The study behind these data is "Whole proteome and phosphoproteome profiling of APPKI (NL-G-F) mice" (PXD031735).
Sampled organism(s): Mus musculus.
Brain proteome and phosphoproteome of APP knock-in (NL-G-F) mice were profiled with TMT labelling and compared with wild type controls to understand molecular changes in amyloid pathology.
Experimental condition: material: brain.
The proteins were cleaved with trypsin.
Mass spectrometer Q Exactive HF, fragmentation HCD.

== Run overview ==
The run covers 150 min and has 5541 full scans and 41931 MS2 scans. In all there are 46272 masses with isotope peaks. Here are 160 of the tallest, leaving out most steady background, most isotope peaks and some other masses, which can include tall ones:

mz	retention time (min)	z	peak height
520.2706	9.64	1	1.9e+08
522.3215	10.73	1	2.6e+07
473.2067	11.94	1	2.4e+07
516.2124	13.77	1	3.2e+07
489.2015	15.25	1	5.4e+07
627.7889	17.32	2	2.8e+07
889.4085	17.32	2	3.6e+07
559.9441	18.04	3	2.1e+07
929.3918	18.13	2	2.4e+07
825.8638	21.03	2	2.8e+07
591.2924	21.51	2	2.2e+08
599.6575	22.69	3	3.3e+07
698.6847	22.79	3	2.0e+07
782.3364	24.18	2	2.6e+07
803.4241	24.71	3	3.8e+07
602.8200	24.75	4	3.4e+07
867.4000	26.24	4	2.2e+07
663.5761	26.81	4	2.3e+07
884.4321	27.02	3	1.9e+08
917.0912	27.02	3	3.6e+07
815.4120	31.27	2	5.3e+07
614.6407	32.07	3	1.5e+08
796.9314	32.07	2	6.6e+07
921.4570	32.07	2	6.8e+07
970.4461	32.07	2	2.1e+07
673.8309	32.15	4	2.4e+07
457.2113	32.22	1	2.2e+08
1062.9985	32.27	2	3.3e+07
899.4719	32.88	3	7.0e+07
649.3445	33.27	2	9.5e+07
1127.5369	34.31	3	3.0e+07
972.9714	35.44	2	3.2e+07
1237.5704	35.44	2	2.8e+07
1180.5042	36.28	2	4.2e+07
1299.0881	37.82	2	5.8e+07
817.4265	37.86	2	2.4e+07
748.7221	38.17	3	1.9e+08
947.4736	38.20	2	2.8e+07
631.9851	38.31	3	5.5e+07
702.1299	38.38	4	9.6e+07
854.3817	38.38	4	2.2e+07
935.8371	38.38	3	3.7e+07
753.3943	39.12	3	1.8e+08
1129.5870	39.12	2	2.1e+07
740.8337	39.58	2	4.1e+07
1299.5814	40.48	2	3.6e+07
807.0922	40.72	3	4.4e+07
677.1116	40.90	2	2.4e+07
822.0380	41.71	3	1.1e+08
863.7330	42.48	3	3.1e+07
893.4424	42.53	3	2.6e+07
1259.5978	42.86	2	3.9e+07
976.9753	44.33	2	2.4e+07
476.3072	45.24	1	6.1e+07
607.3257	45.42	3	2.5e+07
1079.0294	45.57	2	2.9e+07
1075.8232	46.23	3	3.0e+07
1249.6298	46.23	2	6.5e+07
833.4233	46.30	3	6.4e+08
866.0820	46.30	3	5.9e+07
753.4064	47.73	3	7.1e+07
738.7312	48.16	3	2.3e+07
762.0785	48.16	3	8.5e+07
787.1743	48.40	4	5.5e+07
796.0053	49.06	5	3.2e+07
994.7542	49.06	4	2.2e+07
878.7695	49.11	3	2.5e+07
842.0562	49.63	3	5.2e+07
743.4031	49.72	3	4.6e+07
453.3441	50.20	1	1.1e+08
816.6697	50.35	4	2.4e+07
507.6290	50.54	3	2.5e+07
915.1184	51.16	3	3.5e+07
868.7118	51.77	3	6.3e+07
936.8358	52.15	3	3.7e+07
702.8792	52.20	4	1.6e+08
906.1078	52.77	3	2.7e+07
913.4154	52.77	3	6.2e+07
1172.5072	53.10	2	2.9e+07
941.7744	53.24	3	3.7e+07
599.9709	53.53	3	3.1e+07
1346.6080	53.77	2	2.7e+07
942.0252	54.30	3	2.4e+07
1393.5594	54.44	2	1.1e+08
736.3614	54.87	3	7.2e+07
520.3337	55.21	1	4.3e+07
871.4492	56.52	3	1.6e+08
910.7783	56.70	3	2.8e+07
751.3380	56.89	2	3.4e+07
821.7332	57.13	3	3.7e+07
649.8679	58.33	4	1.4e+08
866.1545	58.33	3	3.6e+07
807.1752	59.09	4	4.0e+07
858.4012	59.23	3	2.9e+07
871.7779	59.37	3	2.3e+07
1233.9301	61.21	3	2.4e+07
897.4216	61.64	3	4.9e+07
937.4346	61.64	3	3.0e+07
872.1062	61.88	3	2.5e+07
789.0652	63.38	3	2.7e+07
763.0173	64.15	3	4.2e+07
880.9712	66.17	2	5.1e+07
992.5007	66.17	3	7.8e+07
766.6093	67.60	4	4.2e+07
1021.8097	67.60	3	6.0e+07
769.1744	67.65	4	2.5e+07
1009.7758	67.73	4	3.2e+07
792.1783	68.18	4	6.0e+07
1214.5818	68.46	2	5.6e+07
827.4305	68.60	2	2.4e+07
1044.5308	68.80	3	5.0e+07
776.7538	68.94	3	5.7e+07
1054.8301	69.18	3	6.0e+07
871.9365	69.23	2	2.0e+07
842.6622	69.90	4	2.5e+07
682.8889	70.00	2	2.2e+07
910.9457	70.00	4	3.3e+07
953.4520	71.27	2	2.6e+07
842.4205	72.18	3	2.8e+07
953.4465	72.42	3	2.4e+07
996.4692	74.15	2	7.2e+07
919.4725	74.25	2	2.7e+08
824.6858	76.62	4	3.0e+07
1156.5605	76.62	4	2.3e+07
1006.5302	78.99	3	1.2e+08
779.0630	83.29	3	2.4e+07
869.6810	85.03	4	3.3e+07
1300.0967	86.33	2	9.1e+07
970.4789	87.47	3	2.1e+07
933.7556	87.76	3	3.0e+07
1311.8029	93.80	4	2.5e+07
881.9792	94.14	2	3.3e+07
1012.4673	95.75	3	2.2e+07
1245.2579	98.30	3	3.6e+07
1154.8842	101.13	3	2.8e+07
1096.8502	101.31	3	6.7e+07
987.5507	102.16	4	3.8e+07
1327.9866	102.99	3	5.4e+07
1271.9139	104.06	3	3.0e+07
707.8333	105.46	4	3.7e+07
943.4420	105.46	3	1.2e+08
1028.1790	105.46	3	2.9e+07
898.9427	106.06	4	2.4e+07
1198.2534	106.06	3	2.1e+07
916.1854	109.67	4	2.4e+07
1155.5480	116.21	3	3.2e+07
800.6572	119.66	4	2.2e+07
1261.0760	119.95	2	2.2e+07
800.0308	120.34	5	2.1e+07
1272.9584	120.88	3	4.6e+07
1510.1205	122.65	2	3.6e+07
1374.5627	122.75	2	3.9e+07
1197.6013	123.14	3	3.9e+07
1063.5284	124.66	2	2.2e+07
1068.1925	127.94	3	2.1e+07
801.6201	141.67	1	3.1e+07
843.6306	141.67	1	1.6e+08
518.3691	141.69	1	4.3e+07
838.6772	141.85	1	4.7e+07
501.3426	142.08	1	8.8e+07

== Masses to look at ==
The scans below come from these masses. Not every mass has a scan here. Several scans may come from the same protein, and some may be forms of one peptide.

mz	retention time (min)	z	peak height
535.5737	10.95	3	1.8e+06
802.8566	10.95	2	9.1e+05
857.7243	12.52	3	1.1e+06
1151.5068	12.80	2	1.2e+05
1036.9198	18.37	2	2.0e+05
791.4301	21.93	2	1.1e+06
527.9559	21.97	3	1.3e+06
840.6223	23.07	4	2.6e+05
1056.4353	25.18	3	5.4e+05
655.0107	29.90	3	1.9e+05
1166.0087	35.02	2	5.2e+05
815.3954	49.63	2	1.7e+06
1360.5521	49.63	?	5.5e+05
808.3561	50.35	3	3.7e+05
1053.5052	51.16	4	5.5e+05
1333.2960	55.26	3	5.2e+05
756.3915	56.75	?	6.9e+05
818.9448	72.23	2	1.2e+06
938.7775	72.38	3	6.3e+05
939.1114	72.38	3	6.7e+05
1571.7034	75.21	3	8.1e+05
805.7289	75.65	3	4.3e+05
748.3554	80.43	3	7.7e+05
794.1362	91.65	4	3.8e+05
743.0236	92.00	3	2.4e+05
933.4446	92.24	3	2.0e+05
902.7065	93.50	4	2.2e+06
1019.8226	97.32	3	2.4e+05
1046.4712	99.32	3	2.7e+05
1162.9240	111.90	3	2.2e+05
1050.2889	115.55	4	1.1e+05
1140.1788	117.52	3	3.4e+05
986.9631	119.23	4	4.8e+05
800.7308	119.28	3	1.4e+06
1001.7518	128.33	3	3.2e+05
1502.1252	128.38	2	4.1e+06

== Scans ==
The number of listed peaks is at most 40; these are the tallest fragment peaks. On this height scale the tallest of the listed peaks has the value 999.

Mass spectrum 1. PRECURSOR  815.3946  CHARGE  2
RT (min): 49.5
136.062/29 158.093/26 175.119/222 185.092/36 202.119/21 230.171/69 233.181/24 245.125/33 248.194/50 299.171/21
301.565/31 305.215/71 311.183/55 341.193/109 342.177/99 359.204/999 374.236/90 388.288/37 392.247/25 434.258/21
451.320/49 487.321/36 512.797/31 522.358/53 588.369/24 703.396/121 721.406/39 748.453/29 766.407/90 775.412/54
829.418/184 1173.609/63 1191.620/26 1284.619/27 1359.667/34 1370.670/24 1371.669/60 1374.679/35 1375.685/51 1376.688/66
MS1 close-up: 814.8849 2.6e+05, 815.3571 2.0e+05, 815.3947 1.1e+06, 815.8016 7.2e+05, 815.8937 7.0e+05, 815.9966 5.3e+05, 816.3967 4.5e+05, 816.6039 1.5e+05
Marked peaks: 175.119 = y1; 359.204 = y3; 829.418 = y7; 392.247 = b1; 158.093 = y1-NH3; 245.125 = y2-NH3; 341.193 = y3-H2O; 342.177 = y3-NH3; 487.321 = b2-H2O; 588.369 = b3-H3PO4; 703.396 = b4-H3PO4; 1173.609 = b8-H3PO4; 766.407 = precursor-H3PO4++; 185.092 = int. PS; 305.215 = intact tag
Best hit: [TMTpro]-SLT[Phospho]DLNQDPSR (0.60); alternatively [TMTpro]-S[Phospho]LTDLNQDPSR (0.35)
Same sequence; the site is what is uncertain.
From: Phospholipid phosphatase-related protein type 4 (Plppr4, Q7TME0)

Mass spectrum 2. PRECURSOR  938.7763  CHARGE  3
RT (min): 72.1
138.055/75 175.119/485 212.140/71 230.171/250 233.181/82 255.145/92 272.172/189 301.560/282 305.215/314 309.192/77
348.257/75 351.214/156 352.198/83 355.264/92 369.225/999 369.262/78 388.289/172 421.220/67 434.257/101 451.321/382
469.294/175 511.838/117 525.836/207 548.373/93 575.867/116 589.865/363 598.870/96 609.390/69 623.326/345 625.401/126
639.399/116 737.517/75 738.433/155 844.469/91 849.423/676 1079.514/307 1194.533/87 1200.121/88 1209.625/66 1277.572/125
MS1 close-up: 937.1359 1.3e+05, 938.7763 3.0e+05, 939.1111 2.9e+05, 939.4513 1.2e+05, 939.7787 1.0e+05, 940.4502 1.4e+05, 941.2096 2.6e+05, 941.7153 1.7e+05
Marked peaks: 175.119 = y1; 272.172 = y2; 369.225 = y3; 737.517 = b1; 369.262 = b1++; 255.145 = y2-NH3; 351.214 = y3-H2O; 352.198 = y3-NH3; 623.326 = y6-H3PO4; 849.423 = y8-H3PO4; 1079.514 = y10-H3PO4; 1194.533 = y11-H3PO4; 469.294 = b3-H3PO4++; 525.836 = b4-H3PO4++; 589.865 = b5-H3PO4++; 639.399 = b6-H3PO4++; 305.215 = intact tag
Best hit: [TMTpro]-K[TMTpro]MS[Phospho]LQVM[Oxidation]DTEPEGQS[Phospho]PPR (0.99)
From: Phospholipid phosphatase-related protein type 4 (Plppr4, Q7TME0)

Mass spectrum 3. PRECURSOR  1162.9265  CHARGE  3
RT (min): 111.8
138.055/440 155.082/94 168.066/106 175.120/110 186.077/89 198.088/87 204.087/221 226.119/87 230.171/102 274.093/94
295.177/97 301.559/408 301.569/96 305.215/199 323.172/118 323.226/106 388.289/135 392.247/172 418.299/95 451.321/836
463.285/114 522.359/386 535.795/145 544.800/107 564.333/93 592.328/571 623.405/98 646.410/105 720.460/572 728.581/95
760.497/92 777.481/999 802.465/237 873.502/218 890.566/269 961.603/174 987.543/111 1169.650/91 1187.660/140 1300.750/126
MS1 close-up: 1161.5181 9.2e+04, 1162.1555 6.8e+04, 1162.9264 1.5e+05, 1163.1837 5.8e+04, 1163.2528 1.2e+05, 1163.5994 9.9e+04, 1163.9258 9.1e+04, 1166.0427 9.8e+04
Marked peaks: 451.321 = y1; 522.359 = y2; 623.405 = y3; 720.460 = y4; 777.481 = y5; 890.566 = y6; 961.603 = y7; 392.247 = b1; 463.285 = b2; 592.328 = b3; 802.465 = b5; 873.502 = b6; 987.543 = b7; 1187.660 = b9; 1300.750 = b10; 1169.650 = b9-H2O; 564.333 = a3; 155.082 = int. GP; 305.215 = intact tag
Best hit: [TMTpro]-SAEPLANTVLAS[Phospho]ETEEEGNAQALGPTAK[TMTpro] (0.65); alternatively [TMTpro]-SAEPLANTVLASET[Phospho]EEEGNAQALGPTAK[TMTpro] (0.30)
Same sequence; the site is what is uncertain.
From: Treacle protein (Tcof1, O08784)

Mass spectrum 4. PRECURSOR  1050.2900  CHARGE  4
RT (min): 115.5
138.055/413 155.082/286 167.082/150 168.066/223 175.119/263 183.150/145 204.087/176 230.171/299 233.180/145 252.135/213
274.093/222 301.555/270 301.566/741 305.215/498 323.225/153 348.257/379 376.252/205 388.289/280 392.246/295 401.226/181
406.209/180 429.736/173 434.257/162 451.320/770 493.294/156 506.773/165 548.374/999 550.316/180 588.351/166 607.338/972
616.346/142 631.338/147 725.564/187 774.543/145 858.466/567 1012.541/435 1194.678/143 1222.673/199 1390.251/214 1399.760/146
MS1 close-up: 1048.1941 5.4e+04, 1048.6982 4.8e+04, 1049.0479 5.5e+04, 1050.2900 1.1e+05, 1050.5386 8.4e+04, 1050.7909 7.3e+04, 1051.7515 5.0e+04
Marked peaks: 451.320 = y1; 548.374 = y2; 392.246 = b1; 493.294 = b2; 550.316 = b3; 607.338 = b4; 858.466 = b7; 1012.541 = b9; 1222.673 = b11; 1194.678 = a11; 252.135 = int. GPP; 406.209 = int. PPGPG; 305.215 = intact tag
Best hit: [TMTpro]-STGGPPGPGPLPGPQGLSS[Phospho]SSGSRELLGAELRTS[Phospho]PK[TMTpro] selected as M+1 (0.10); alternatively [TMTpro]-STGGPPGPGPLPGPQGLS[Phospho]SSSGSRELLGAELRTS[Phospho]PK[TMTpro] selected as M+1 (0.10); alternatively [TMTpro]-STGGPPGPGPLPGPQGLSSSSGS[Phospho]RELLGAELRTS[Phospho]PK[TMTpro] selected as M+1 (0.10); alternatively [TMTpro]-STGGPPGPGPLPGPQGLSSSS[Phospho]GSRELLGAELRTS[Phospho]PK[TMTpro] selected as M+1 (0.10)
Same sequence; the site is what is uncertain.
From: Arf-GAP with GTPase, ANK repeat and PH domain-containing protein 2 (Agap2, Q3UHD9), if the peptide is right

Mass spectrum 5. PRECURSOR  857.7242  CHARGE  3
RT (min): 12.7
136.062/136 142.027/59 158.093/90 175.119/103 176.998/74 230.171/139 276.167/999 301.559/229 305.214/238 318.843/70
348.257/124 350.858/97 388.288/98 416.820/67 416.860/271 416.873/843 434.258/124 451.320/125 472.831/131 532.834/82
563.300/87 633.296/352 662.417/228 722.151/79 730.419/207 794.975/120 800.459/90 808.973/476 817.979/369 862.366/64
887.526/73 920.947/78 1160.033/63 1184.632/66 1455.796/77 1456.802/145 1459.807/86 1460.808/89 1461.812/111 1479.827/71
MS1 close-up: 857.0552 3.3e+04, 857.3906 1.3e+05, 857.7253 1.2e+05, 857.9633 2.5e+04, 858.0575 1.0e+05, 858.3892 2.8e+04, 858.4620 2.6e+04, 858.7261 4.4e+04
Marked peaks: 175.119 = y1; 276.167 = y2; 633.296 = y6; 862.366 = y9; 434.258 = b1; 563.300 = b2; 158.093 = y1-NH3; 305.214 = intact tag
Best hit: [TMTpro]-EEENK[TMTpro]SS[Phospho]SEGGDAGNDTR selected as M+1 (0.35); alternatively [TMTpro]-EEENK[TMTpro]SSS[Phospho]EGGDAGNDTR selected as M+1 (0.30); alternatively [TMTpro]-EEENK[TMTpro]S[Phospho]SSEGGDAGNDTR selected as M+1 (0.25)
Same sequence; the site is what is uncertain.
From: Hepatoma-derived growth factor-related protein 3 (Hdgfl3, Q9JMG7)

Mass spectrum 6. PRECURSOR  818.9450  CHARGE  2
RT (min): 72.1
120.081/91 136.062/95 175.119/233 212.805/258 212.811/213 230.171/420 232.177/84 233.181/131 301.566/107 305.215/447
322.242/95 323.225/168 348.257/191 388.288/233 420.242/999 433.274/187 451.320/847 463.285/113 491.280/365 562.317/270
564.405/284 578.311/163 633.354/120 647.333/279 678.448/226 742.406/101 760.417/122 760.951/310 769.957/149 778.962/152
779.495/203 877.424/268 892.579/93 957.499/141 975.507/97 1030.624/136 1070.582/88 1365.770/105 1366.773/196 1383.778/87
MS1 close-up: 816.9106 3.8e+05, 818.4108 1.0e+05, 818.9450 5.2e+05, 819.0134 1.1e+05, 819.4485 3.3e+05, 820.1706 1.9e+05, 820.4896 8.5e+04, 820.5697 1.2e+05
Marked peaks: 451.320 = y1; 564.405 = y2; 678.448 = y3; 779.495 = y4; 892.579 = y5; 420.242 = b1; 491.280 = b2; 578.311 = b3; 647.333 = b4-H3PO4; 760.417 = b5-H3PO4; 975.507 = b7-H3PO4; 463.285 = a2; 769.957 = precursor-H3PO4++; 305.215 = intact tag
Best hit: [TMTpro]-DASS[Phospho]LTNLK[TMTpro] (0.98)
From: Phospholipid phosphatase-related protein type 4 (Plppr4, Q7TME0)

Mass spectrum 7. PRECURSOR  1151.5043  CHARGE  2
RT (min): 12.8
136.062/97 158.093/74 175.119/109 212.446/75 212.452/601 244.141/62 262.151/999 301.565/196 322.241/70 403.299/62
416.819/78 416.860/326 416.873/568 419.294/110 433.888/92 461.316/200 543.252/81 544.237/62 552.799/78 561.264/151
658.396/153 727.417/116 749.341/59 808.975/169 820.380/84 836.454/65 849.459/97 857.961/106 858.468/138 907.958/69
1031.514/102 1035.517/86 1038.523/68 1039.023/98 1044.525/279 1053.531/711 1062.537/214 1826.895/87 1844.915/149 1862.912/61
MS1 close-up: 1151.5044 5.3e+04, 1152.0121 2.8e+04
Marked peaks: 175.119 = y1; 262.151 = y2; 561.264 = y5; 749.341 = y7; 820.380 = y8; 461.316 = b1; 158.093 = y1-NH3; 244.141 = y2-H2O; 543.252 = y5-H2O; 544.237 = y5-NH3; 658.396 = b3-H3PO4
Best hit: [TMTpro]-RQS[Phospho]SGS[Phospho]TTNVASTPSDSR (0.15); alternatively [TMTpro]-RQS[Phospho]S[Phospho]GSTTNVASTPSDSR (0.15); alternatively [TMTpro]-RQS[Phospho]SGSTT[Phospho]NVASTPSDSR (0.15); alternatively [TMTpro]-RQS[Phospho]SGST[Phospho]TNVASTPSDSR (0.10)
Same sequence; the site is what is uncertain.
From: CLIP-associating protein 1 (Clasp1, A0A087WQ31), if the peptide is right

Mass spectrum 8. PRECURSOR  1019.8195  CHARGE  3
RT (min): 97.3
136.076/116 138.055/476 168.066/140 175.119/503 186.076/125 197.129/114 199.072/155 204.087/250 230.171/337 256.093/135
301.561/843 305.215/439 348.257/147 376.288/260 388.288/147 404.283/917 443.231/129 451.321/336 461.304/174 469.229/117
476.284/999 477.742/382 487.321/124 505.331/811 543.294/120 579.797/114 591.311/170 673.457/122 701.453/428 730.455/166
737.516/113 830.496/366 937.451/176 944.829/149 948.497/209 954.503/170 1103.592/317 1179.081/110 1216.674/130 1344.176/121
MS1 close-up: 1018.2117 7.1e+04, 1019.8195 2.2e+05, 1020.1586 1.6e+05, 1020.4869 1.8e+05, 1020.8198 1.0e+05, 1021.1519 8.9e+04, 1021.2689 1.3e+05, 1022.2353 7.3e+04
Marked peaks: 175.119 = y1; 476.284 = y4; 591.311 = y5; 404.283 = b1; 505.331 = b2; 701.453 = b4; 830.496 = b5; 1103.592 = b8; 1216.674 = b9; 487.321 = b2-H2O; 376.288 = a1; 673.457 = a4; 197.129 = int. PV; 305.215 = intact tag
Best hit: [TMTpro]-VTPVEGSEIGSETLSVS[Phospho]S[Phospho]SRDSTLR (0.05); alternatively [TMTpro]-VTPVEGSEIGSETLS[Phospho]VSS[Phospho]SRDSTLR (0.05); alternatively [TMTpro]-VTPVEGSEIGS[Phospho]ETLSVSS[Phospho]SRDSTLR (0.05); alternatively [TMTpro]-VTPVEGSEIGSETLS[Phospho]VS[Phospho]SSRDSTLR (0.05)
Same sequence; the site is what is uncertain.
From: Phospholipid phosphatase-related protein type 4 (Plppr4, Q7TME0), if the peptide is right

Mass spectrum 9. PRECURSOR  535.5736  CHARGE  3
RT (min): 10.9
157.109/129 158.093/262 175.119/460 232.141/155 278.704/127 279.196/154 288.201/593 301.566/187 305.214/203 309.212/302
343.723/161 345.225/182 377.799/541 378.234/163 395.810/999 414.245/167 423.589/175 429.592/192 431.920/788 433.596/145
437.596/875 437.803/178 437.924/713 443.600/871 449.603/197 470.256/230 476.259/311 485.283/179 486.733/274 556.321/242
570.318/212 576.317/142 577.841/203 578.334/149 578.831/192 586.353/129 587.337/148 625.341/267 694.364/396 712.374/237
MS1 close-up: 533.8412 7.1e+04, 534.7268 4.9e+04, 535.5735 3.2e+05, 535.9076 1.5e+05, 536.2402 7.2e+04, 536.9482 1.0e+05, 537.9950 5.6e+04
Marked peaks: 175.119 = y1; 232.141 = y2; 345.225 = y3; 309.212 = b2++; 157.109 = y1-H2O; 158.093 = y1-NH3; 414.245 = y4-H3PO4; 485.283 = y5-H3PO4; 556.321 = y6-H3PO4; 343.723 = b3-H3PO4++; 305.214 = intact tag
Best hit: [TMTpro]-RRS[Phospho]S[Phospho]AAS[Phospho]LGR (0.95)
From: Arf-GAP with GTPase, ANK repeat and PH domain-containing protein 2 (Agap2, Q3UHD9)

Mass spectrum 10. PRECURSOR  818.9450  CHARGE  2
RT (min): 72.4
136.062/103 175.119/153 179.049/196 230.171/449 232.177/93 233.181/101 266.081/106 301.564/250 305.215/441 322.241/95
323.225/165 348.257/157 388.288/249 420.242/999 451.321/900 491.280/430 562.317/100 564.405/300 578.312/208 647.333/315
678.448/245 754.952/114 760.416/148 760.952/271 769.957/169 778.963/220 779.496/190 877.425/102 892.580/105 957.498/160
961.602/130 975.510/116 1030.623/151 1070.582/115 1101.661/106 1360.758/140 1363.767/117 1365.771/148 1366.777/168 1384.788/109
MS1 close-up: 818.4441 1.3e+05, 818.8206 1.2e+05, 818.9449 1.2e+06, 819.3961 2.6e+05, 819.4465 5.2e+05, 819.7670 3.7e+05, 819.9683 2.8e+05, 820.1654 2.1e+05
The same precursor as scan 6 and at about the same time. Shared peaks include scan 6's b1, b2, b3, y1, y2, y3, y4 and y5.
Marked peaks: 451.321 = y1; 564.405 = y2; 678.448 = y3; 779.496 = y4; 892.580 = y5; 420.242 = b1; 491.280 = b2; 578.312 = b3; 961.602 = y6-H3PO4; 647.333 = b4-H3PO4; 760.416 = b5-H3PO4; 975.510 = b7-H3PO4; 769.957 = precursor-H3PO4++; 305.215 = intact tag
Best hit: [TMTpro]-DASS[Phospho]LTNLK[TMTpro] (0.99)
From: Phospholipid phosphatase-related protein type 4 (Plppr4, Q7TME0)

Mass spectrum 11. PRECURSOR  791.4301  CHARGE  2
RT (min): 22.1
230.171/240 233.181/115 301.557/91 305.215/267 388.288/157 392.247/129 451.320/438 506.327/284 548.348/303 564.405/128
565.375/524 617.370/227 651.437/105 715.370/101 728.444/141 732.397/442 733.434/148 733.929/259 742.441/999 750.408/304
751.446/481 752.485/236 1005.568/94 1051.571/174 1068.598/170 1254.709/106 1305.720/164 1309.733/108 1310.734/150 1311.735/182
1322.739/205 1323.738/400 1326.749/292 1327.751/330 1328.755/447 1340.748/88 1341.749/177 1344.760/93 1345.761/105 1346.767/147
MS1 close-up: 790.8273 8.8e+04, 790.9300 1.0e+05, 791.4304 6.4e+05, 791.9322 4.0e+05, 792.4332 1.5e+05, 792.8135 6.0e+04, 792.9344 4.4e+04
Marked peaks: 451.320 = y1; 564.405 = y2; 651.437 = y3; 752.485 = y4; 392.247 = b1; 548.348 = b2; 617.370 = b3-H3PO4; 732.397 = b4-H3PO4; 742.441 = precursor-H3PO4++; 305.215 = intact tag
Best hit: [TMTpro]-SRS[Phospho]DTSLK[TMTpro] (0.90); alternatively [TMTpro]-SRSDT[Phospho]SLK[TMTpro] (0.10)
Same sequence; the site is what is uncertain.
From: Fatty acid synthase (Fasn, P19096)

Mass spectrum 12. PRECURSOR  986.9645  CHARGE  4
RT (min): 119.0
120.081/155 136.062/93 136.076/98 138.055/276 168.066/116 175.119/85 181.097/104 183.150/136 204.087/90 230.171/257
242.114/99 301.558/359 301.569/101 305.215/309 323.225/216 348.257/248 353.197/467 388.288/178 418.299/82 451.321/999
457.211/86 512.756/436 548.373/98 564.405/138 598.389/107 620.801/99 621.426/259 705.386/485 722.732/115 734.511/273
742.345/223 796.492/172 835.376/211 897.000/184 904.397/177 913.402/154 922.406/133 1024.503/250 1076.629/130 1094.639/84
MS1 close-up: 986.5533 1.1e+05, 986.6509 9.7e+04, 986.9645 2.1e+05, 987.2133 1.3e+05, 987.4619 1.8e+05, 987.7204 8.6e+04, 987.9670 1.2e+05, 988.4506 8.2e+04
Marked peaks: 451.321 = y1; 564.405 = y2; 621.426 = y3; 734.511 = y4; 1094.639 = y8; 705.386 = b3; 353.197 = b3++; 1024.503 = b6; 512.756 = b6++; 1076.629 = y8-H2O; 897.000 = y15-H3PO4++; 620.801 = b8-H3PO4++; 742.345 = b10-H3PO4++; 835.376 = b12-H3PO4++; 922.406 = b14-H3PO4++; 120.081 = imm. F; 305.215 = intact tag
Best hit: [TMTpro]-REDGFDFS[Phospho]NEADSSIPGS[Phospho]PIQHGSTDLGIK[TMTpro] (0.60); alternatively [TMTpro]-REDGFDFS[Phospho]NEADSSIPGSPIQHGS[Phospho]TDLGIK[TMTpro] (0.15); alternatively [TMTpro]-REDGFDFS[Phospho]NEADSSIPGSPIQHGST[Phospho]DLGIK[TMTpro] (0.10)
Same sequence; the site is what is uncertain.
From: Isoform 2 of Hyccin 2 (Hycc2, Q8C729-2)

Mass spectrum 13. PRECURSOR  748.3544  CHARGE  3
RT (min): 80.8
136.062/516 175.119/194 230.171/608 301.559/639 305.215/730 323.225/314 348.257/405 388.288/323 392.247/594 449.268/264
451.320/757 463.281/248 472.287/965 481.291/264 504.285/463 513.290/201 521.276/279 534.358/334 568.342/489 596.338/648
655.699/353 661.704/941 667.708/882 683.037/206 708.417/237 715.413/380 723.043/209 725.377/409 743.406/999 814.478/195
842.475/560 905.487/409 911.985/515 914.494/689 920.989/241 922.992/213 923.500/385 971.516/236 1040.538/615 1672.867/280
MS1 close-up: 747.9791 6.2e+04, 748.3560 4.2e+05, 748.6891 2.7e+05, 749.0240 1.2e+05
Marked peaks: 451.320 = y1; 392.247 = b1; 449.268 = b2; 596.338 = b3; 743.406 = b4; 842.475 = b5; 971.516 = b6; 534.358 = y2-CH4SO; 504.285 = y6-H3PO4++; 1040.538 = b7-H3PO4; 568.342 = a3; 715.413 = a4; 814.478 = a5; 305.215 = intact tag
Best hit: [TMTpro]-SGFFVES[Phospho]PRS[Phospho]SM[Oxidation]K[TMTpro] (0.65); alternatively [TMTpro]-SGFFVES[Phospho]PRSS[Phospho]M[Oxidation]K[TMTpro] (0.35)
Same sequence; the site is what is uncertain.
From: Potassium voltage-gated channel subfamily B member 1 (Kcnb1, Q03717)

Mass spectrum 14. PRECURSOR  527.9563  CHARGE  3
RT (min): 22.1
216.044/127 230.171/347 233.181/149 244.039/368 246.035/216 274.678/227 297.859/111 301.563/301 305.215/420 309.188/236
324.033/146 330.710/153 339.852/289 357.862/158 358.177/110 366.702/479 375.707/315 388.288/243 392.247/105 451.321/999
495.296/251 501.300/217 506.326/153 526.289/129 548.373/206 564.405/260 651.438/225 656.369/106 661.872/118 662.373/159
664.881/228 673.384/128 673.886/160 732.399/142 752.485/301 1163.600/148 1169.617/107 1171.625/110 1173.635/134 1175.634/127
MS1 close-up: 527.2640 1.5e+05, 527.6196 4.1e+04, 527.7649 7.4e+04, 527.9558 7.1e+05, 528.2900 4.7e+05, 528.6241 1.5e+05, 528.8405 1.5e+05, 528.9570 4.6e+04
The same neutral mass as scan 11, at another charge and at about the same time. The peaks in common include scan 11's b1, y1, y2, y3 and y4.
Marked peaks: 451.321 = y1; 564.405 = y2; 651.438 = y3; 752.485 = y4; 392.247 = b1; 274.678 = b2++; 358.177 = b3++; 309.188 = b3-H3PO4++; 732.399 = b4-H3PO4; 366.702 = b4-H3PO4++; 495.296 = precursor-H3PO4+++; 305.215 = intact tag
Best hit: [TMTpro]-SRS[Phospho]DTSLK[TMTpro] (0.99)
From: Fatty acid synthase (Fasn, P19096)

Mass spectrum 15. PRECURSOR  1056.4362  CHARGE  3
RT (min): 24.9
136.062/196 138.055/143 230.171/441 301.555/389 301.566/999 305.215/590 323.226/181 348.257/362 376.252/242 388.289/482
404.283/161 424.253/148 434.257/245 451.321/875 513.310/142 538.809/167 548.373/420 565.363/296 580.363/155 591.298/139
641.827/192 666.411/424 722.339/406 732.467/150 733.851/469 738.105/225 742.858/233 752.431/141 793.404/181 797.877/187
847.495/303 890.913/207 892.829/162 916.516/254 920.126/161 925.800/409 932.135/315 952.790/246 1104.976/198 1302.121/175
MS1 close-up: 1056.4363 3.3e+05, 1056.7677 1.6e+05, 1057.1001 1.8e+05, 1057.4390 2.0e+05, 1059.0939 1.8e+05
Marked peaks: 451.321 = y1; 565.363 = y2; 666.411 = y3; 376.252 = b1; 732.467 = b4; 847.495 = b5; 424.253 = b5++; 916.516 = b6-H3PO4; 641.827 = b10-H3PO4++; 348.257 = a1; 548.373 = a3; 305.215 = intact tag
Best hit: [TMTpro]-ASLRDS[Phospho]GHGDS[Phospho]DQADS[Phospho]DQDTNK[TMTpro] (0.65)
From: Protocadherin 17 (Pcdh17, Q5HZI5), if the peptide is right

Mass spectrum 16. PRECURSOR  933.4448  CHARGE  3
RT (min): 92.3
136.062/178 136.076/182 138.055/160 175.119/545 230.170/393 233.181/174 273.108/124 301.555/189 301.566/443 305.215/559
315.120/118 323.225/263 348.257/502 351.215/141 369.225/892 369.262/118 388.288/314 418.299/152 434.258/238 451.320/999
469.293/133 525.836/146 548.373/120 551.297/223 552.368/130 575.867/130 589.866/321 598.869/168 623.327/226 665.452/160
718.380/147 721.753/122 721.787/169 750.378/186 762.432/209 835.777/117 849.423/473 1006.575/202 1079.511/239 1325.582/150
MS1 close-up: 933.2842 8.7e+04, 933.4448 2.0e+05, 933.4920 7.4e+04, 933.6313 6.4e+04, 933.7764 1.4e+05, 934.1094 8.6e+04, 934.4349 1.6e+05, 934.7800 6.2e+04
Against scan 2, this peptide measures about 15.99 Da lighter. Recurring here: scan 2's b1++, y1 and y3.
Marked peaks: 175.119 = y1; 369.225 = y3; 369.262 = b1++; 351.215 = y3-H2O; 623.327 = y6-H3PO4; 849.423 = y8-H3PO4; 1079.511 = y10-H3PO4; 1325.582 = y12-H3PO4; 469.293 = b3-H3PO4++; 525.836 = b4-H3PO4++; 589.866 = b5-H3PO4++; 762.432 = b8-H3PO4++; 305.215 = intact tag
Best hit: [TMTpro]-K[TMTpro]MS[Phospho]LQVMDTEPEGQS[Phospho]PPR (0.99)
From: Phospholipid phosphatase-related protein type 4 (Plppr4, Q7TME0)

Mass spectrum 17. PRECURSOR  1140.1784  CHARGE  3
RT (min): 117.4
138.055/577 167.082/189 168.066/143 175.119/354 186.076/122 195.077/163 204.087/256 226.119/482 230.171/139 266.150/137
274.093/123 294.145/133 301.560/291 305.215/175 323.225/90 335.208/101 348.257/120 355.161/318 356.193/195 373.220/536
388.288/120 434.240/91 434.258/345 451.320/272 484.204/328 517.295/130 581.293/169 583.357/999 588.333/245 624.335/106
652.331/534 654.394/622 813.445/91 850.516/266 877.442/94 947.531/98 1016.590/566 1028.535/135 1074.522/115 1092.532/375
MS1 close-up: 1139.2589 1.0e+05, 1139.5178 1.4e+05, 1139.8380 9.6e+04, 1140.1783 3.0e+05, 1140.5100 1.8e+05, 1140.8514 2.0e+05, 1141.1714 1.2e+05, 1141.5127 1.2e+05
Marked peaks: 175.119 = y1; 373.220 = y3; 583.357 = y5; 654.394 = y6; 850.516 = y8; 434.258 = b1; 581.293 = b2; 652.331 = b3; 877.442 = b5; 1092.532 = b7; 356.193 = y3-NH3; 1016.590 = y10-H3PO4; 517.295 = b2-CH4SO; 588.333 = b3-CH4SO; 813.445 = b5-CH4SO; 1028.535 = b7-CH4SO; 1074.522 = b7-H2O; 624.335 = a3; 226.119 = int. PQ; 355.161 = int. PQE; 484.204 = int. PQEE; 305.215 = intact tag
Best hit: [TMTpro]-EM[Oxidation]APQSQPQEELEMGS[Phospho]MPS[Phospho]PVAPLPTR selected as M+1 (0.85)
From: Potassium voltage-gated channel subfamily B member 1 (Kcnb1, Q03717)

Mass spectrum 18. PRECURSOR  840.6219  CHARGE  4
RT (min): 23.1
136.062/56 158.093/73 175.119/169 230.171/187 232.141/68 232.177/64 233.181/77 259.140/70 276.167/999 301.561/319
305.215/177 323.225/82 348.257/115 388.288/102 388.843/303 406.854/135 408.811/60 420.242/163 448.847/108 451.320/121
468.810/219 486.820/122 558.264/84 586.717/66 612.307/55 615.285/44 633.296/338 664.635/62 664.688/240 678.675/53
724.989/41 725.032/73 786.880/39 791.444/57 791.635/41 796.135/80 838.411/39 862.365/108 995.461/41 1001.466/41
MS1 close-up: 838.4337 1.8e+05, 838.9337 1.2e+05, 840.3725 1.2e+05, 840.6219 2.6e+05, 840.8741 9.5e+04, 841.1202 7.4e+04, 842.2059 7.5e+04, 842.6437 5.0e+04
Marked peaks: 175.119 = y1; 276.167 = y2; 633.296 = y6; 862.365 = y9; 420.242 = b1; 158.093 = y1-NH3; 259.140 = y2-NH3; 615.285 = y6-H2O; 305.215 = intact tag
Best hit: [+304.2071]-DC[+58.0055]K[+304.2071]EEENK[+304.2071]S[+79.9663]S[+79.9663]SEGGDAGNDTR selected as M+1 (0.30); alternatively [+304.2071]-DC[+58.0055]K[+304.2071]EEENK[+304.2071]SS[+79.9663]S[+79.9663]EGGDAGNDTR selected as M+1 (0.30); alternatively [+304.2071]-DC[+58.0055]K[+304.2071]EEENK[+304.2071]S[+79.9663]SS[+79.9663]EGGDAGNDTR selected as M+1 (0.30)
Same sequence; the site is what is uncertain.
From: Hepatoma-derived growth factor-related protein 3 (Hdgfl3, Q9JMG7)

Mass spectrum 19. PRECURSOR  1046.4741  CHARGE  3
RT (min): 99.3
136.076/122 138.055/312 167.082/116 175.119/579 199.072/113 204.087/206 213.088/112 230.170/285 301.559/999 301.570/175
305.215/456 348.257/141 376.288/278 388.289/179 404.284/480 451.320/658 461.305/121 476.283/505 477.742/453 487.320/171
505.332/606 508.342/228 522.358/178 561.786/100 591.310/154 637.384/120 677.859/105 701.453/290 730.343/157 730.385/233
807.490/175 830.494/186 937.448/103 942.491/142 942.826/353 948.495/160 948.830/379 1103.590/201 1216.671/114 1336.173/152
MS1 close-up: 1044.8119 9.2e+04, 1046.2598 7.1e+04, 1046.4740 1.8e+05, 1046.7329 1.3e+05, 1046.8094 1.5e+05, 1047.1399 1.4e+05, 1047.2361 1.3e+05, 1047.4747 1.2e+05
Marked peaks: nothing assigned
Best hit: none found

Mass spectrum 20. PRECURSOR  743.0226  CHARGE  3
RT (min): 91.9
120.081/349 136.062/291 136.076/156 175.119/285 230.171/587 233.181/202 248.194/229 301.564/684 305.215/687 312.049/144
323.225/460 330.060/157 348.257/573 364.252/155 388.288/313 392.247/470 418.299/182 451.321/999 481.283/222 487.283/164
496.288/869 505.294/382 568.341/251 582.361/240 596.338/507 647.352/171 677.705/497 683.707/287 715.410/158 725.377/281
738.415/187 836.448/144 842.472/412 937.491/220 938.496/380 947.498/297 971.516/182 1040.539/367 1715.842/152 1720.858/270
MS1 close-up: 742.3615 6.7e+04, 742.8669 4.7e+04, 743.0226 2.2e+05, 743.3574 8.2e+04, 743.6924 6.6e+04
Marked peaks: 451.321 = y1; 582.361 = y2; 392.247 = b1; 596.338 = b3; 842.472 = b5; 971.516 = b6; 738.415 = y4-H3PO4; 496.288 = y6-H3PO4++; 1040.539 = b7-H3PO4; 647.352 = b9-H3PO4++; 364.252 = a1; 568.341 = a3; 120.081 = imm. F; 305.215 = intact tag
Best hit: [TMTpro]-SGFFVES[Phospho]PRSS[Phospho]MK[TMTpro] (0.55); alternatively [TMTpro]-SGFFVES[Phospho]PRS[Phospho]SMK[TMTpro] (0.40)
Same sequence; the site is what is uncertain.
From: Potassium voltage-gated channel subfamily B member 1 (Kcnb1, Q03717)

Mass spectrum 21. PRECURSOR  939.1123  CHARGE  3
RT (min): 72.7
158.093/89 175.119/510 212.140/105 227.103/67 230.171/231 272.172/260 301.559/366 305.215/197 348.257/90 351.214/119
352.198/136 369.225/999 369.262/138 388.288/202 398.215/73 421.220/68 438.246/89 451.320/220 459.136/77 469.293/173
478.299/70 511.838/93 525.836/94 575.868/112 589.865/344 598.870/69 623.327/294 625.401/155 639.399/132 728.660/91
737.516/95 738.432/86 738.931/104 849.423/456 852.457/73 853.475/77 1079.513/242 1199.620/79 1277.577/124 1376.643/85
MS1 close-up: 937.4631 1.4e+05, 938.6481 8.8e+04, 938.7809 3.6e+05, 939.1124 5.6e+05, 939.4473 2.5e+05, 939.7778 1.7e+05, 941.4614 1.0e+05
Marked peaks: 175.119 = y1; 272.172 = y2; 369.225 = y3; 737.516 = b1; 369.262 = b1++; 158.093 = y1-NH3; 351.214 = y3-H2O; 352.198 = y3-NH3; 438.246 = y4-H3PO4; 623.327 = y6-H3PO4; 849.423 = y8-H3PO4; 1079.513 = y10-H3PO4; 469.293 = b3-H3PO4++; 525.836 = b4-H3PO4++; 589.865 = b5-H3PO4++; 639.399 = b6-H3PO4++; 227.103 = int. EP; 305.215 = intact tag
Best hit: [TMTpro]-K[TMTpro]MS[Phospho]LQVM[Oxidation]DTEPEGQS[Phospho]PPR selected as M+1 (0.99)
From: Phospholipid phosphatase-related protein type 4 (Plppr4, Q7TME0)

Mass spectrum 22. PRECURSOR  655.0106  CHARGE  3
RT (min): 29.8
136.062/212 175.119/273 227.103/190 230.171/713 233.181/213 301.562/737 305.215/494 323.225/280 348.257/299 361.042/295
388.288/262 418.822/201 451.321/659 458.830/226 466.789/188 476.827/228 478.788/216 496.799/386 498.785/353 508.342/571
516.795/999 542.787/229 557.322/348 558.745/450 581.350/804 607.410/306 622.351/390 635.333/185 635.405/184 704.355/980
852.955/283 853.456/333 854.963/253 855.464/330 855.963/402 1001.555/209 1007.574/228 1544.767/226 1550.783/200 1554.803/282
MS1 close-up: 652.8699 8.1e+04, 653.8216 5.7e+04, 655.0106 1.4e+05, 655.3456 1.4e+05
Marked peaks: 451.321 = y1; 508.342 = y2; 607.410 = y3; 581.350 = y8++; 635.333 = b3; 704.355 = b4-H3PO4; 622.351 = precursor-H3PO4+++; 305.215 = intact tag
Best hit: [TMTpro]-SNES[Phospho]PRDSVVGK[TMTpro] (0.90)
From: Isoform 2 of Hyccin 2 (Hycc2, Q8C729-2) (or a close relative)

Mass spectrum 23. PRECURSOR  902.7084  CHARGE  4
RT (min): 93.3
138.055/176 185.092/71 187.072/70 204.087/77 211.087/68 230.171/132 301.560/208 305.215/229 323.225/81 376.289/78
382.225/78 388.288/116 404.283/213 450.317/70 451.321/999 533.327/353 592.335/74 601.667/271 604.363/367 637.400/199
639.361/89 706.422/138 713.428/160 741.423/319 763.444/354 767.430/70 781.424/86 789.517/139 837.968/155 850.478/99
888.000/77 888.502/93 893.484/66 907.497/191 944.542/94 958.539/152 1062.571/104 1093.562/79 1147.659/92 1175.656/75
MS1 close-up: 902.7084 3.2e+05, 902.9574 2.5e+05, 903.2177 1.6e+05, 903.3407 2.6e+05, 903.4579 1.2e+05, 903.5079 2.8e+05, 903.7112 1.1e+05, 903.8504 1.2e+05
Marked peaks: 451.321 = y1; 637.400 = y2; 404.283 = b1; 533.327 = b2; 604.363 = b3; 741.423 = b4; 781.424 = b11++; 837.968 = b12++; 601.667 = b13+++; 958.539 = b14++; 639.361 = b14+++; 706.422 = y3-H3PO4; 763.444 = y4-H3PO4; 382.225 = y4-H3PO4++; 850.478 = y5-H3PO4; 907.497 = y6-H3PO4; 1093.562 = y8-H3PO4; 893.484 = b13-NH3++; 376.289 = a1; 713.428 = a4; 185.092 = int. PS; 187.072 = int. EG; 305.215 = intact tag
Best hit: [TMTpro]-VEAHPENNRPIIQIPSSTEGEGSGS[Phospho]WK[TMTpro] (0.98)
From: Phospholipid phosphatase-related protein type 4 (Plppr4, Q7TME0)

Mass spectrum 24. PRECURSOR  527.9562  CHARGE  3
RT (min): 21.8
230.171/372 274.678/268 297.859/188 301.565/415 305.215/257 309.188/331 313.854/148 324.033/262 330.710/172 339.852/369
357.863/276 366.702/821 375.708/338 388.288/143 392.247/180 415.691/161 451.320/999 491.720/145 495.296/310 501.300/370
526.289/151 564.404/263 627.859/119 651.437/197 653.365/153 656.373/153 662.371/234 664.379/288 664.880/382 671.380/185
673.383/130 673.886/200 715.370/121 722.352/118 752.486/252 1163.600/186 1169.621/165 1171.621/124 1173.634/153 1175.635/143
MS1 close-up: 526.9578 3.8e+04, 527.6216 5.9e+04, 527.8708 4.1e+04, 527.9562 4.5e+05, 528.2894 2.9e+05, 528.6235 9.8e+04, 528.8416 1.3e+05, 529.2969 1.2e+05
Same precursor as scan 14 and at about the same time. Shared peaks include scan 14's b1, b2++, y1, y2, y3 and y4.
Marked peaks: 451.320 = y1; 564.404 = y2; 651.437 = y3; 752.486 = y4; 392.247 = b1; 274.678 = b2++; 415.691 = b4++; 309.188 = b3-H3PO4++; 366.702 = b4-H3PO4++; 495.296 = precursor-H3PO4+++; 305.215 = intact tag
Best hit: [TMTpro]-SRS[Phospho]DTSLK[TMTpro] (0.99)
From: Fatty acid synthase (Fasn, P19096)

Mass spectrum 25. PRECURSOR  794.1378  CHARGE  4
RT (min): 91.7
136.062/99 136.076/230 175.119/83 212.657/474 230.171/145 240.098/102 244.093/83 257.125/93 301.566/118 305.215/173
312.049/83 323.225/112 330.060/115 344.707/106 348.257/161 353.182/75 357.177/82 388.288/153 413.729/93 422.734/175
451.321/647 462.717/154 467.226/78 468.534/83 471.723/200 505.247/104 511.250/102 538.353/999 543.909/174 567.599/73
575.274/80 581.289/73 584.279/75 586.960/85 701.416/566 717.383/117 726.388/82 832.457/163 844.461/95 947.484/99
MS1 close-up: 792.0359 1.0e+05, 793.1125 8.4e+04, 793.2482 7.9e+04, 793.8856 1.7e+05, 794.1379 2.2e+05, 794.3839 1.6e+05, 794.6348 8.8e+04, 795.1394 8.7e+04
Marked peaks: 451.321 = y1; 538.353 = y2; 701.416 = y3; 832.457 = y4; 947.484 = y5; 543.909 = b11+++; 344.707 = b4-H3PO4++; 471.723 = b6-H3PO4++; 584.279 = b8-H3PO4++; 348.257 = a1; 244.093 = int. QD; 257.125 = int. QQ; 357.177 = int. LQD; 136.076 = imm. Y; 305.215 = intact tag
Best hit: [TMTpro]-ARSS[Phospho]SS[Phospho]PQHLNVQQLQDMYSK[TMTpro] selected as M+1 (0.40); alternatively [TMTpro]-ARS[Phospho]SSS[Phospho]PQHLNVQQLQDMYSK[TMTpro] selected as M+1 (0.30); alternatively [TMTpro]-ARSS[Phospho]S[Phospho]SPQHLNVQQLQDMYSK[TMTpro] selected as M+1 (0.05); alternatively [TMTpro]-ARSSS[Phospho]S[Phospho]PQHLNVQQLQDMYSK[TMTpro] selected as M+1 (0.05)
Same sequence; the site is what is uncertain.
From: Potassium voltage-gated channel subfamily B member 1 (Kcnb1, Q03717)

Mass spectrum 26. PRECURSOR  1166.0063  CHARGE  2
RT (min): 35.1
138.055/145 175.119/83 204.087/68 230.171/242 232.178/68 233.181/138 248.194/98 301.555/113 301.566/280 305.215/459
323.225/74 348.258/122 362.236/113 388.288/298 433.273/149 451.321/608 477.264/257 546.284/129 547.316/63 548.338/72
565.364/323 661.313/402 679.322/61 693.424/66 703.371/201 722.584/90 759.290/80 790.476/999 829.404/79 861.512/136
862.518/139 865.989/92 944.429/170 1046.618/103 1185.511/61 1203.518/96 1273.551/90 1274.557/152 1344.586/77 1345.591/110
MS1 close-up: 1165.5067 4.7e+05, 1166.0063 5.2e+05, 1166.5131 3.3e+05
Marked peaks: 451.321 = y1; 565.364 = y2; 693.424 = y3; 790.476 = y4; 861.512 = y5; 362.236 = b1; 477.264 = b2; 759.290 = b4; 548.338 = y2-NH3; 546.284 = b3-H3PO4; 661.313 = b4-H3PO4; 305.215 = intact tag; 862.518 = y5 13C
Best hit: [TMTpro]-GDS[Phospho]DVS[Phospho]DEEAAPQNK[TMTpro] selected as M+1 (0.99)
From: Zinc finger CCCH domain-containing protein 13 (Zc3h13, E9Q784)

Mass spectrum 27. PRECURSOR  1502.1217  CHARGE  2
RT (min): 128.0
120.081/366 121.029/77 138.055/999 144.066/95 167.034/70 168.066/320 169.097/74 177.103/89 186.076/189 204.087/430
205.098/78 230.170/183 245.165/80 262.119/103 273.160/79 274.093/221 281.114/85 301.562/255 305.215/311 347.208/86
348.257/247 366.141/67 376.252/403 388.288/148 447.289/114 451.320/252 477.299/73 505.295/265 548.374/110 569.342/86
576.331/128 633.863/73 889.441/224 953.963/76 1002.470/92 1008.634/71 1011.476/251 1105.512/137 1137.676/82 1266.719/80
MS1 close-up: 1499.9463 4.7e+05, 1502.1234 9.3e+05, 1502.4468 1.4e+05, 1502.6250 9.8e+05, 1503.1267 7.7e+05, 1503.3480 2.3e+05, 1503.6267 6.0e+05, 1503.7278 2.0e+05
Marked peaks: 281.114 = y2; 376.252 = b1; 505.295 = b2; 576.331 = b3; 1008.634 = b4; 1137.676 = b5; 1266.719 = b6; 348.257 = a1; 477.299 = a2; 262.119 = int. GFG; 120.081 = imm. F; 305.215 = intact tag
Best hit: [TMTpro]-AEAK[TMTpro]EES[Phospho]EES[Phospho]DEDMGFGLFD (0.90)
From: Large ribosomal subunit protein uL10 (Rplp0, P14869)

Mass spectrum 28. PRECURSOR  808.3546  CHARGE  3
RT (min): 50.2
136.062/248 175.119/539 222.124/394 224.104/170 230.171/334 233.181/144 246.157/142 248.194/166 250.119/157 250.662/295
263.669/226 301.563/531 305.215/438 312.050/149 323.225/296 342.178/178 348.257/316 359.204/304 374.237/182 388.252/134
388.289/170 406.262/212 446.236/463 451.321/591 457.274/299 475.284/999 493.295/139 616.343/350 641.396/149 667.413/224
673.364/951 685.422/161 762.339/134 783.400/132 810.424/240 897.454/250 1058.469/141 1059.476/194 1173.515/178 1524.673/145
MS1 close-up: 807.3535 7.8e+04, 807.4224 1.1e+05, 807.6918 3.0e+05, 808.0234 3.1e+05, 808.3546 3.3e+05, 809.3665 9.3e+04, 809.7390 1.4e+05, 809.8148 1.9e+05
Marked peaks: 175.119 = y1; 359.204 = y3; 446.236 = y4; 616.343 = y6; 673.364 = y7; 810.424 = y8; 897.454 = y9; 1058.469 = y10; 406.262 = b1; 783.400 = b4; 342.178 = y3-NH3; 475.284 = b2-H3PO4; 685.422 = b4-H3PO4; 305.215 = intact tag; 1059.476 = y10 13C
Best hit: [+304.2071]-TS[+79.9663]PLTS[+79.9663]PTNC[+58.0055]SHGGLSPSR selected as M+2 (0.75); alternatively [+304.2071]-TS[+79.9663]PLTSPT[+79.9663]NC[+58.0055]SHGGLSPSR selected as M+2 (0.05)
Same sequence; the site is what is uncertain.
From: CLIP-associating protein 1 (Clasp1, A0A087WQ31), if the peptide is right

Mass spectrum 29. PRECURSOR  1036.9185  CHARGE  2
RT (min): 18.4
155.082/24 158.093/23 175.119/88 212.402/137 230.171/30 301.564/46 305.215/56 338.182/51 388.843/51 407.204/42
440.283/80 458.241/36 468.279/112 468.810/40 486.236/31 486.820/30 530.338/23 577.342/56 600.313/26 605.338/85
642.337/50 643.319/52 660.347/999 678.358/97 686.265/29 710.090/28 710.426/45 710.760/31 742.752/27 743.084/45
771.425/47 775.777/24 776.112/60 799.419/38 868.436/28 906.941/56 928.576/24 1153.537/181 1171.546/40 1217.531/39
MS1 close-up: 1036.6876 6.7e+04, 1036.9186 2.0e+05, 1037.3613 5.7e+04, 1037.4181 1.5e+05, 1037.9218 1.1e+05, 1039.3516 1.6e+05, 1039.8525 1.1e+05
Marked peaks: 175.119 = y1; 338.182 = y2; 468.279 = b1; 605.338 = b2; 799.419 = b4; 158.093 = y1-NH3; 407.204 = y3-H3PO4; 660.347 = y6-H3PO4; 868.436 = b5-H3PO4; 1217.531 = b8-H3PO4; 440.283 = a1; 577.342 = a2; 771.425 = a4; 155.082 = int. PG; 305.215 = intact tag
Best hit: [TMTpro]-YHGHS[Phospho]M[Oxidation]SDPGVS[Phospho]YR (0.75); alternatively [TMTpro]-YHGHSM[Oxidation]S[Phospho]DPGVS[Phospho]YR (0.25)
Same sequence; the site is what is uncertain.
From: Pyruvate dehydrogenase E1 component subunit alpha, somatic form, mitochondrial (Pdha1, P35486)

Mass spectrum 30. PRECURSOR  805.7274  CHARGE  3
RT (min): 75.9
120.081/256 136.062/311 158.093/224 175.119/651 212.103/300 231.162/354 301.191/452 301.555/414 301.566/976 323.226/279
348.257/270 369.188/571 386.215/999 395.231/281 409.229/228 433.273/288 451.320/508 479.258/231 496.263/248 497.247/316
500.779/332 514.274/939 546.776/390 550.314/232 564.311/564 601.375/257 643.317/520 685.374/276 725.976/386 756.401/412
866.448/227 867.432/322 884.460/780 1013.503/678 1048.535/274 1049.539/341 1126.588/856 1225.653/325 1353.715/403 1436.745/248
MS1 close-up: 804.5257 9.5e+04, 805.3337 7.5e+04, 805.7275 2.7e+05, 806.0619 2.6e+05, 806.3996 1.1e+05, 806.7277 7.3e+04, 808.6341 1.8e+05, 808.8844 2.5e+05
Marked peaks: 175.119 = y1; 386.215 = y3; 514.274 = y4; 643.317 = y5; 756.401 = y6; 884.460 = y7; 1013.503 = y8; 1126.588 = y9; 1225.653 = y10; 1353.715 = y12; 231.162 = b1++; 158.093 = y1-NH3; 369.188 = y3-NH3; 496.263 = y4-H2O; 497.247 = y4-NH3; 866.448 = y7-H2O; 867.432 = y7-NH3; 1436.745 = y13-CH4SO; 601.375 = b3-H3PO4; 301.191 = b3-H3PO4++; 409.229 = b5-H3PO4++; 546.776 = b8-H3PO4++; 212.103 = int. PN
Best hit: [TMTpro]-RAS[Phospho]SEM[Oxidation]GAVLEQLEQPNR (0.95)
From: Protocadherin 17 (Pcdh17, Q5HZI5)

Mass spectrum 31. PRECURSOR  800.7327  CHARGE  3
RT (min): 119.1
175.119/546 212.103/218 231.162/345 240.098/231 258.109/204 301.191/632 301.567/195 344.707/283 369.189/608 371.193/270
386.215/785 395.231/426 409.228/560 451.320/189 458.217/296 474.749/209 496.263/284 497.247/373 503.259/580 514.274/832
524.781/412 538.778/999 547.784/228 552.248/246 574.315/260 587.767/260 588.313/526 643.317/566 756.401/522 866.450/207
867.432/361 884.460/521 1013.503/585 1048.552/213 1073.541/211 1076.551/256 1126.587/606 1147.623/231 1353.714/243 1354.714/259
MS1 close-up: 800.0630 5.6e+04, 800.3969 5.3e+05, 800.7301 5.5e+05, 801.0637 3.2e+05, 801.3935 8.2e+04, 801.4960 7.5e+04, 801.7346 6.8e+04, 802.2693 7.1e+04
Marked peaks: 175.119 = y1; 386.215 = y3; 514.274 = y4; 643.317 = y5; 756.401 = y6; 884.460 = y7; 1013.503 = y8; 1126.587 = y9; 1353.714 = y12; 231.162 = b1++; 458.217 = b5++; 552.248 = b7++; 587.767 = b8++; 369.189 = y3-NH3; 496.263 = y4-H2O; 497.247 = y4-NH3; 866.450 = y7-H2O; 867.432 = y7-NH3; 301.191 = b3-H3PO4++; 344.707 = b4-H3PO4++; 409.228 = b5-H3PO4++; 474.749 = b6-H3PO4++; 503.259 = b7-H3PO4++; 1076.551 = b8-H3PO4; 538.778 = b8-H3PO4++; 588.313 = b9-H3PO4++; 212.103 = int. PN; 240.098 = int. EQ-H2O; 258.109 = int. EQ; 371.193 = int. LEQ; 1354.714 = y12 13C
Best hit: [TMTpro]-RAS[Phospho]SEMGAVLEQLEQPNR selected as M+1 (0.90); alternatively [TMTpro]-RASS[Phospho]EMGAVLEQLEQPNR selected as M+1 (0.10)
Same sequence; the site is what is uncertain.
From: Protocadherin 17 (Pcdh17, Q5HZI5)

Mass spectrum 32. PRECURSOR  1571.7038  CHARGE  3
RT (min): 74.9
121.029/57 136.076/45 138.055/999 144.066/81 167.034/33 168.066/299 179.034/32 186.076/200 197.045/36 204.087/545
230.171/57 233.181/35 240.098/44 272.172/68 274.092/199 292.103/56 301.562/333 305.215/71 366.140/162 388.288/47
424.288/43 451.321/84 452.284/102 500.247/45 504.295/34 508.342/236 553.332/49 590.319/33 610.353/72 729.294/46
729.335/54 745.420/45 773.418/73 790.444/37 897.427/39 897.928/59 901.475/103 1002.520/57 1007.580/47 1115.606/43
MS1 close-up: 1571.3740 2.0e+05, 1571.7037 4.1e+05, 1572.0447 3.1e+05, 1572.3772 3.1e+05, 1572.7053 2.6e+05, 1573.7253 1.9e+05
Marked peaks: 451.321 = y1; 508.342 = y2; 1007.580 = y6; 504.295 = y6++; 590.319 = y8++; 452.284 = b1; 553.332 = b2; 610.353 = b3; 773.418 = b4; 901.475 = b5; 1002.520 = b6; 1115.606 = b7; 897.427 = y14-H3PO4++; 424.288 = a1; 745.420 = a4; 500.247 = int. DRVE; 136.076 = imm. Y; 305.215 = intact tag; 897.928 = y14-H3PO4++ 13C
Best hit: [TMTpro]-FTGYQTIQQQSSSETEGEGGNTADAS[Phospho]SEEEGDRVEDGK[TMTpro] selected as M+1 (0.35); alternatively [TMTpro]-FTGYQTIQQQSSSETEGEGGNTADASS[Phospho]EEEGDRVEDGK[TMTpro] selected as M+1 (0.25); alternatively [TMTpro]-FTGYQTIQQQS[Phospho]SSETEGEGGNTADASSEEEGDRVEDGK[TMTpro] selected as M+1 (0.05); alternatively [TMTpro]-FTGYQTIQQQSSS[Phospho]ETEGEGGNTADASSEEEGDRVEDGK[TMTpro] selected as M+1 (0.05)
Same sequence; the site is what is uncertain.
From: Hepatoma-derived growth factor-related protein 3 (Hdgfl3, Q9JMG7), if the peptide is right

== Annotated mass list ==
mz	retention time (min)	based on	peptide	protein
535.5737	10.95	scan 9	[TMTpro]-RRS[Phospho]S[Phospho]AAS[Phospho]LGR	Agap2
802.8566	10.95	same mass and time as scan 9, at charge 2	[TMTpro]-RRS[Phospho]S[Phospho]AAS[Phospho]LGR	Agap2
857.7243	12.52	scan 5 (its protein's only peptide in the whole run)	[TMTpro]-EEENK[TMTpro]SS[Phospho]SEGGDAGNDTR selected as M+1 (site uncertain)	Hdgfl3 (rests on one peptide)
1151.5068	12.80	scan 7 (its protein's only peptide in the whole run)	[TMTpro]-RQS[Phospho]SGS[Phospho]TTNVASTPSDSR (only a guess)	Clasp1, if the peptide is right (rests on one peptide)
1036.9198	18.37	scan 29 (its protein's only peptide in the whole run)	[TMTpro]-YHGHS[Phospho]M[Oxidation]SDPGVS[Phospho]YR (site uncertain)	Pdha1 (rests on one peptide)
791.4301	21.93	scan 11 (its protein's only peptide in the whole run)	[TMTpro]-SRS[Phospho]DTSLK[TMTpro] (site uncertain)	Fasn (rests on one peptide)
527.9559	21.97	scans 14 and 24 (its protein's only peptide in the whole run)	[TMTpro]-SRS[Phospho]DTSLK[TMTpro]	Fasn (rests on one peptide)
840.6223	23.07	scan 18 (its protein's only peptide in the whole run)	[+304.2071]-DC[+58.0055]K[+304.2071]EEENK[+304.2071]S[+79.9663]S[+79.9663]SEGGDAGNDTR selected as M+1 (site uncertain)	Hdgfl3 (rests on one peptide)
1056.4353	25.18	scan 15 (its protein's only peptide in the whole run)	[TMTpro]-ASLRDS[Phospho]GHGDS[Phospho]DQADS[Phospho]DQDTNK[TMTpro] (uncertain)	Pcdh17, if the peptide is right (rests on one peptide)
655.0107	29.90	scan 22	[TMTpro]-SNES[Phospho]PRDSVVGK[TMTpro]	Hycc2 (or a close relative)
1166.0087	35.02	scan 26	[TMTpro]-GDS[Phospho]DVS[Phospho]DEEAAPQNK[TMTpro] selected as M+1	Zc3h13
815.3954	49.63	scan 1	[TMTpro]-SLT[Phospho]DLNQDPSR (site uncertain)	Plppr4
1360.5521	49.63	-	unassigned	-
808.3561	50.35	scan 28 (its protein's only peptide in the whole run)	[+304.2071]-TS[+79.9663]PLTS[+79.9663]PTNC[+58.0055]SHGGLSPSR selected as M+2 (uncertain)	Clasp1, if the peptide is right (rests on one peptide)
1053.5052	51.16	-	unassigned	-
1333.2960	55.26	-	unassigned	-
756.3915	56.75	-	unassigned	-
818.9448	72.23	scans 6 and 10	[TMTpro]-DASS[Phospho]LTNLK[TMTpro]	Plppr4
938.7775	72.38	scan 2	[TMTpro]-K[TMTpro]MS[Phospho]LQVM[Oxidation]DTEPEGQS[Phospho]PPR	Plppr4
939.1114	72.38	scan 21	[TMTpro]-K[TMTpro]MS[Phospho]LQVM[Oxidation]DTEPEGQS[Phospho]PPR selected as M+1	Plppr4
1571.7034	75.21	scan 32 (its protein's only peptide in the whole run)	[TMTpro]-FTGYQTIQQQSSSETEGEGGNTADAS[Phospho]SEEEGDRVEDGK[TMTpro] selected as M+1 (only a guess)	Hdgfl3, if the peptide is right (rests on one peptide)
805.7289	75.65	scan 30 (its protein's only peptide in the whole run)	[TMTpro]-RAS[Phospho]SEM[Oxidation]GAVLEQLEQPNR	Pcdh17 (rests on one peptide)
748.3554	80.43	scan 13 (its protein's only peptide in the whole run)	[TMTpro]-SGFFVES[Phospho]PRS[Phospho]SM[Oxidation]K[TMTpro] (site uncertain)	Kcnb1 (rests on one peptide)
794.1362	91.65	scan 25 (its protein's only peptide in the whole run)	[TMTpro]-ARSS[Phospho]SS[Phospho]PQHLNVQQLQDMYSK[TMTpro] selected as M+1 (site uncertain)	Kcnb1 (rests on one peptide)
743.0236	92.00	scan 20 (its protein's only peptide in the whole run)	[TMTpro]-SGFFVES[Phospho]PRSS[Phospho]MK[TMTpro] (site uncertain)	Kcnb1 (rests on one peptide)
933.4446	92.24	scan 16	[TMTpro]-K[TMTpro]MS[Phospho]LQVMDTEPEGQS[Phospho]PPR	Plppr4
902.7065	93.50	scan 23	[TMTpro]-VEAHPENNRPIIQIPSSTEGEGSGS[Phospho]WK[TMTpro]	Plppr4
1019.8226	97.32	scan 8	[TMTpro]-VTPVEGSEIGSETLSVS[Phospho]S[Phospho]SRDSTLR (only a guess)	Plppr4, if the peptide is right
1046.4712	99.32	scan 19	unassigned	-
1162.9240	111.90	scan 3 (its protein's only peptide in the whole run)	[TMTpro]-SAEPLANTVLAS[Phospho]ETEEEGNAQALGPTAK[TMTpro] (site uncertain)	Tcof1 (rests on one peptide)
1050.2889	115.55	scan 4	[TMTpro]-STGGPPGPGPLPGPQGLSS[Phospho]SSGSRELLGAELRTS[Phospho]PK[TMTpro] selected as M+1 (only a guess)	Agap2, if the peptide is right
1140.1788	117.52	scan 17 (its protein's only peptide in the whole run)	[TMTpro]-EM[Oxidation]APQSQPQEELEMGS[Phospho]MPS[Phospho]PVAPLPTR selected as M+1	Kcnb1 (rests on one peptide)
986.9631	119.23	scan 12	[TMTpro]-REDGFDFS[Phospho]NEADSSIPGS[Phospho]PIQHGSTDLGIK[TMTpro] (site uncertain)	Hycc2
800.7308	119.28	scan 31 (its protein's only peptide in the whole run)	[TMTpro]-RAS[Phospho]SEMGAVLEQLEQPNR selected as M+1 (site uncertain)	Pcdh17 (rests on one peptide)
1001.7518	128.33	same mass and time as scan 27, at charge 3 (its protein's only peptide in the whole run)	[TMTpro]-AEAK[TMTpro]EES[Phospho]EES[Phospho]DEDMGFGLFD	Rplp0 (rests on one peptide)
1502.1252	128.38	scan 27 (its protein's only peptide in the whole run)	[TMTpro]-AEAK[TMTpro]EES[Phospho]EES[Phospho]DEDMGFGLFD	Rplp0 (rests on one peptide)

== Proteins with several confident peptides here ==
- Scans 1, 2, 6, 10, 16, 21 and 23: 4 peptides of Phospholipid phosphatase-related protein type 4 (Plppr4, Q7TME0). These scans cover residues 347-357, 383-391, 460-477 and 625-651 of its 766 residues. Scan 8 may belong here too.
- Scans 5 and 18: 2 peptides of Hepatoma-derived growth factor-related protein 3 (Hdgfl3, Q9JMG7). These scans cover residues 169-189 of its 202 residues. Scan 32 may belong here too.
- Scans 12 and 22: 2 peptides of Isoform 2 of Hyccin 2 (Hycc2, Q8C729-2). These scans cover residues 329-358 and 451-462 of its 586 residues. 1 of the peptides could also come from a close relative.
- Scans 13, 17, 20 and 25: 3 peptides of Potassium voltage-gated channel subfamily B member 1 (Kcnb1, Q03717). These scans cover residues 515-535, 549-575 and 649-661 of its 857 residues.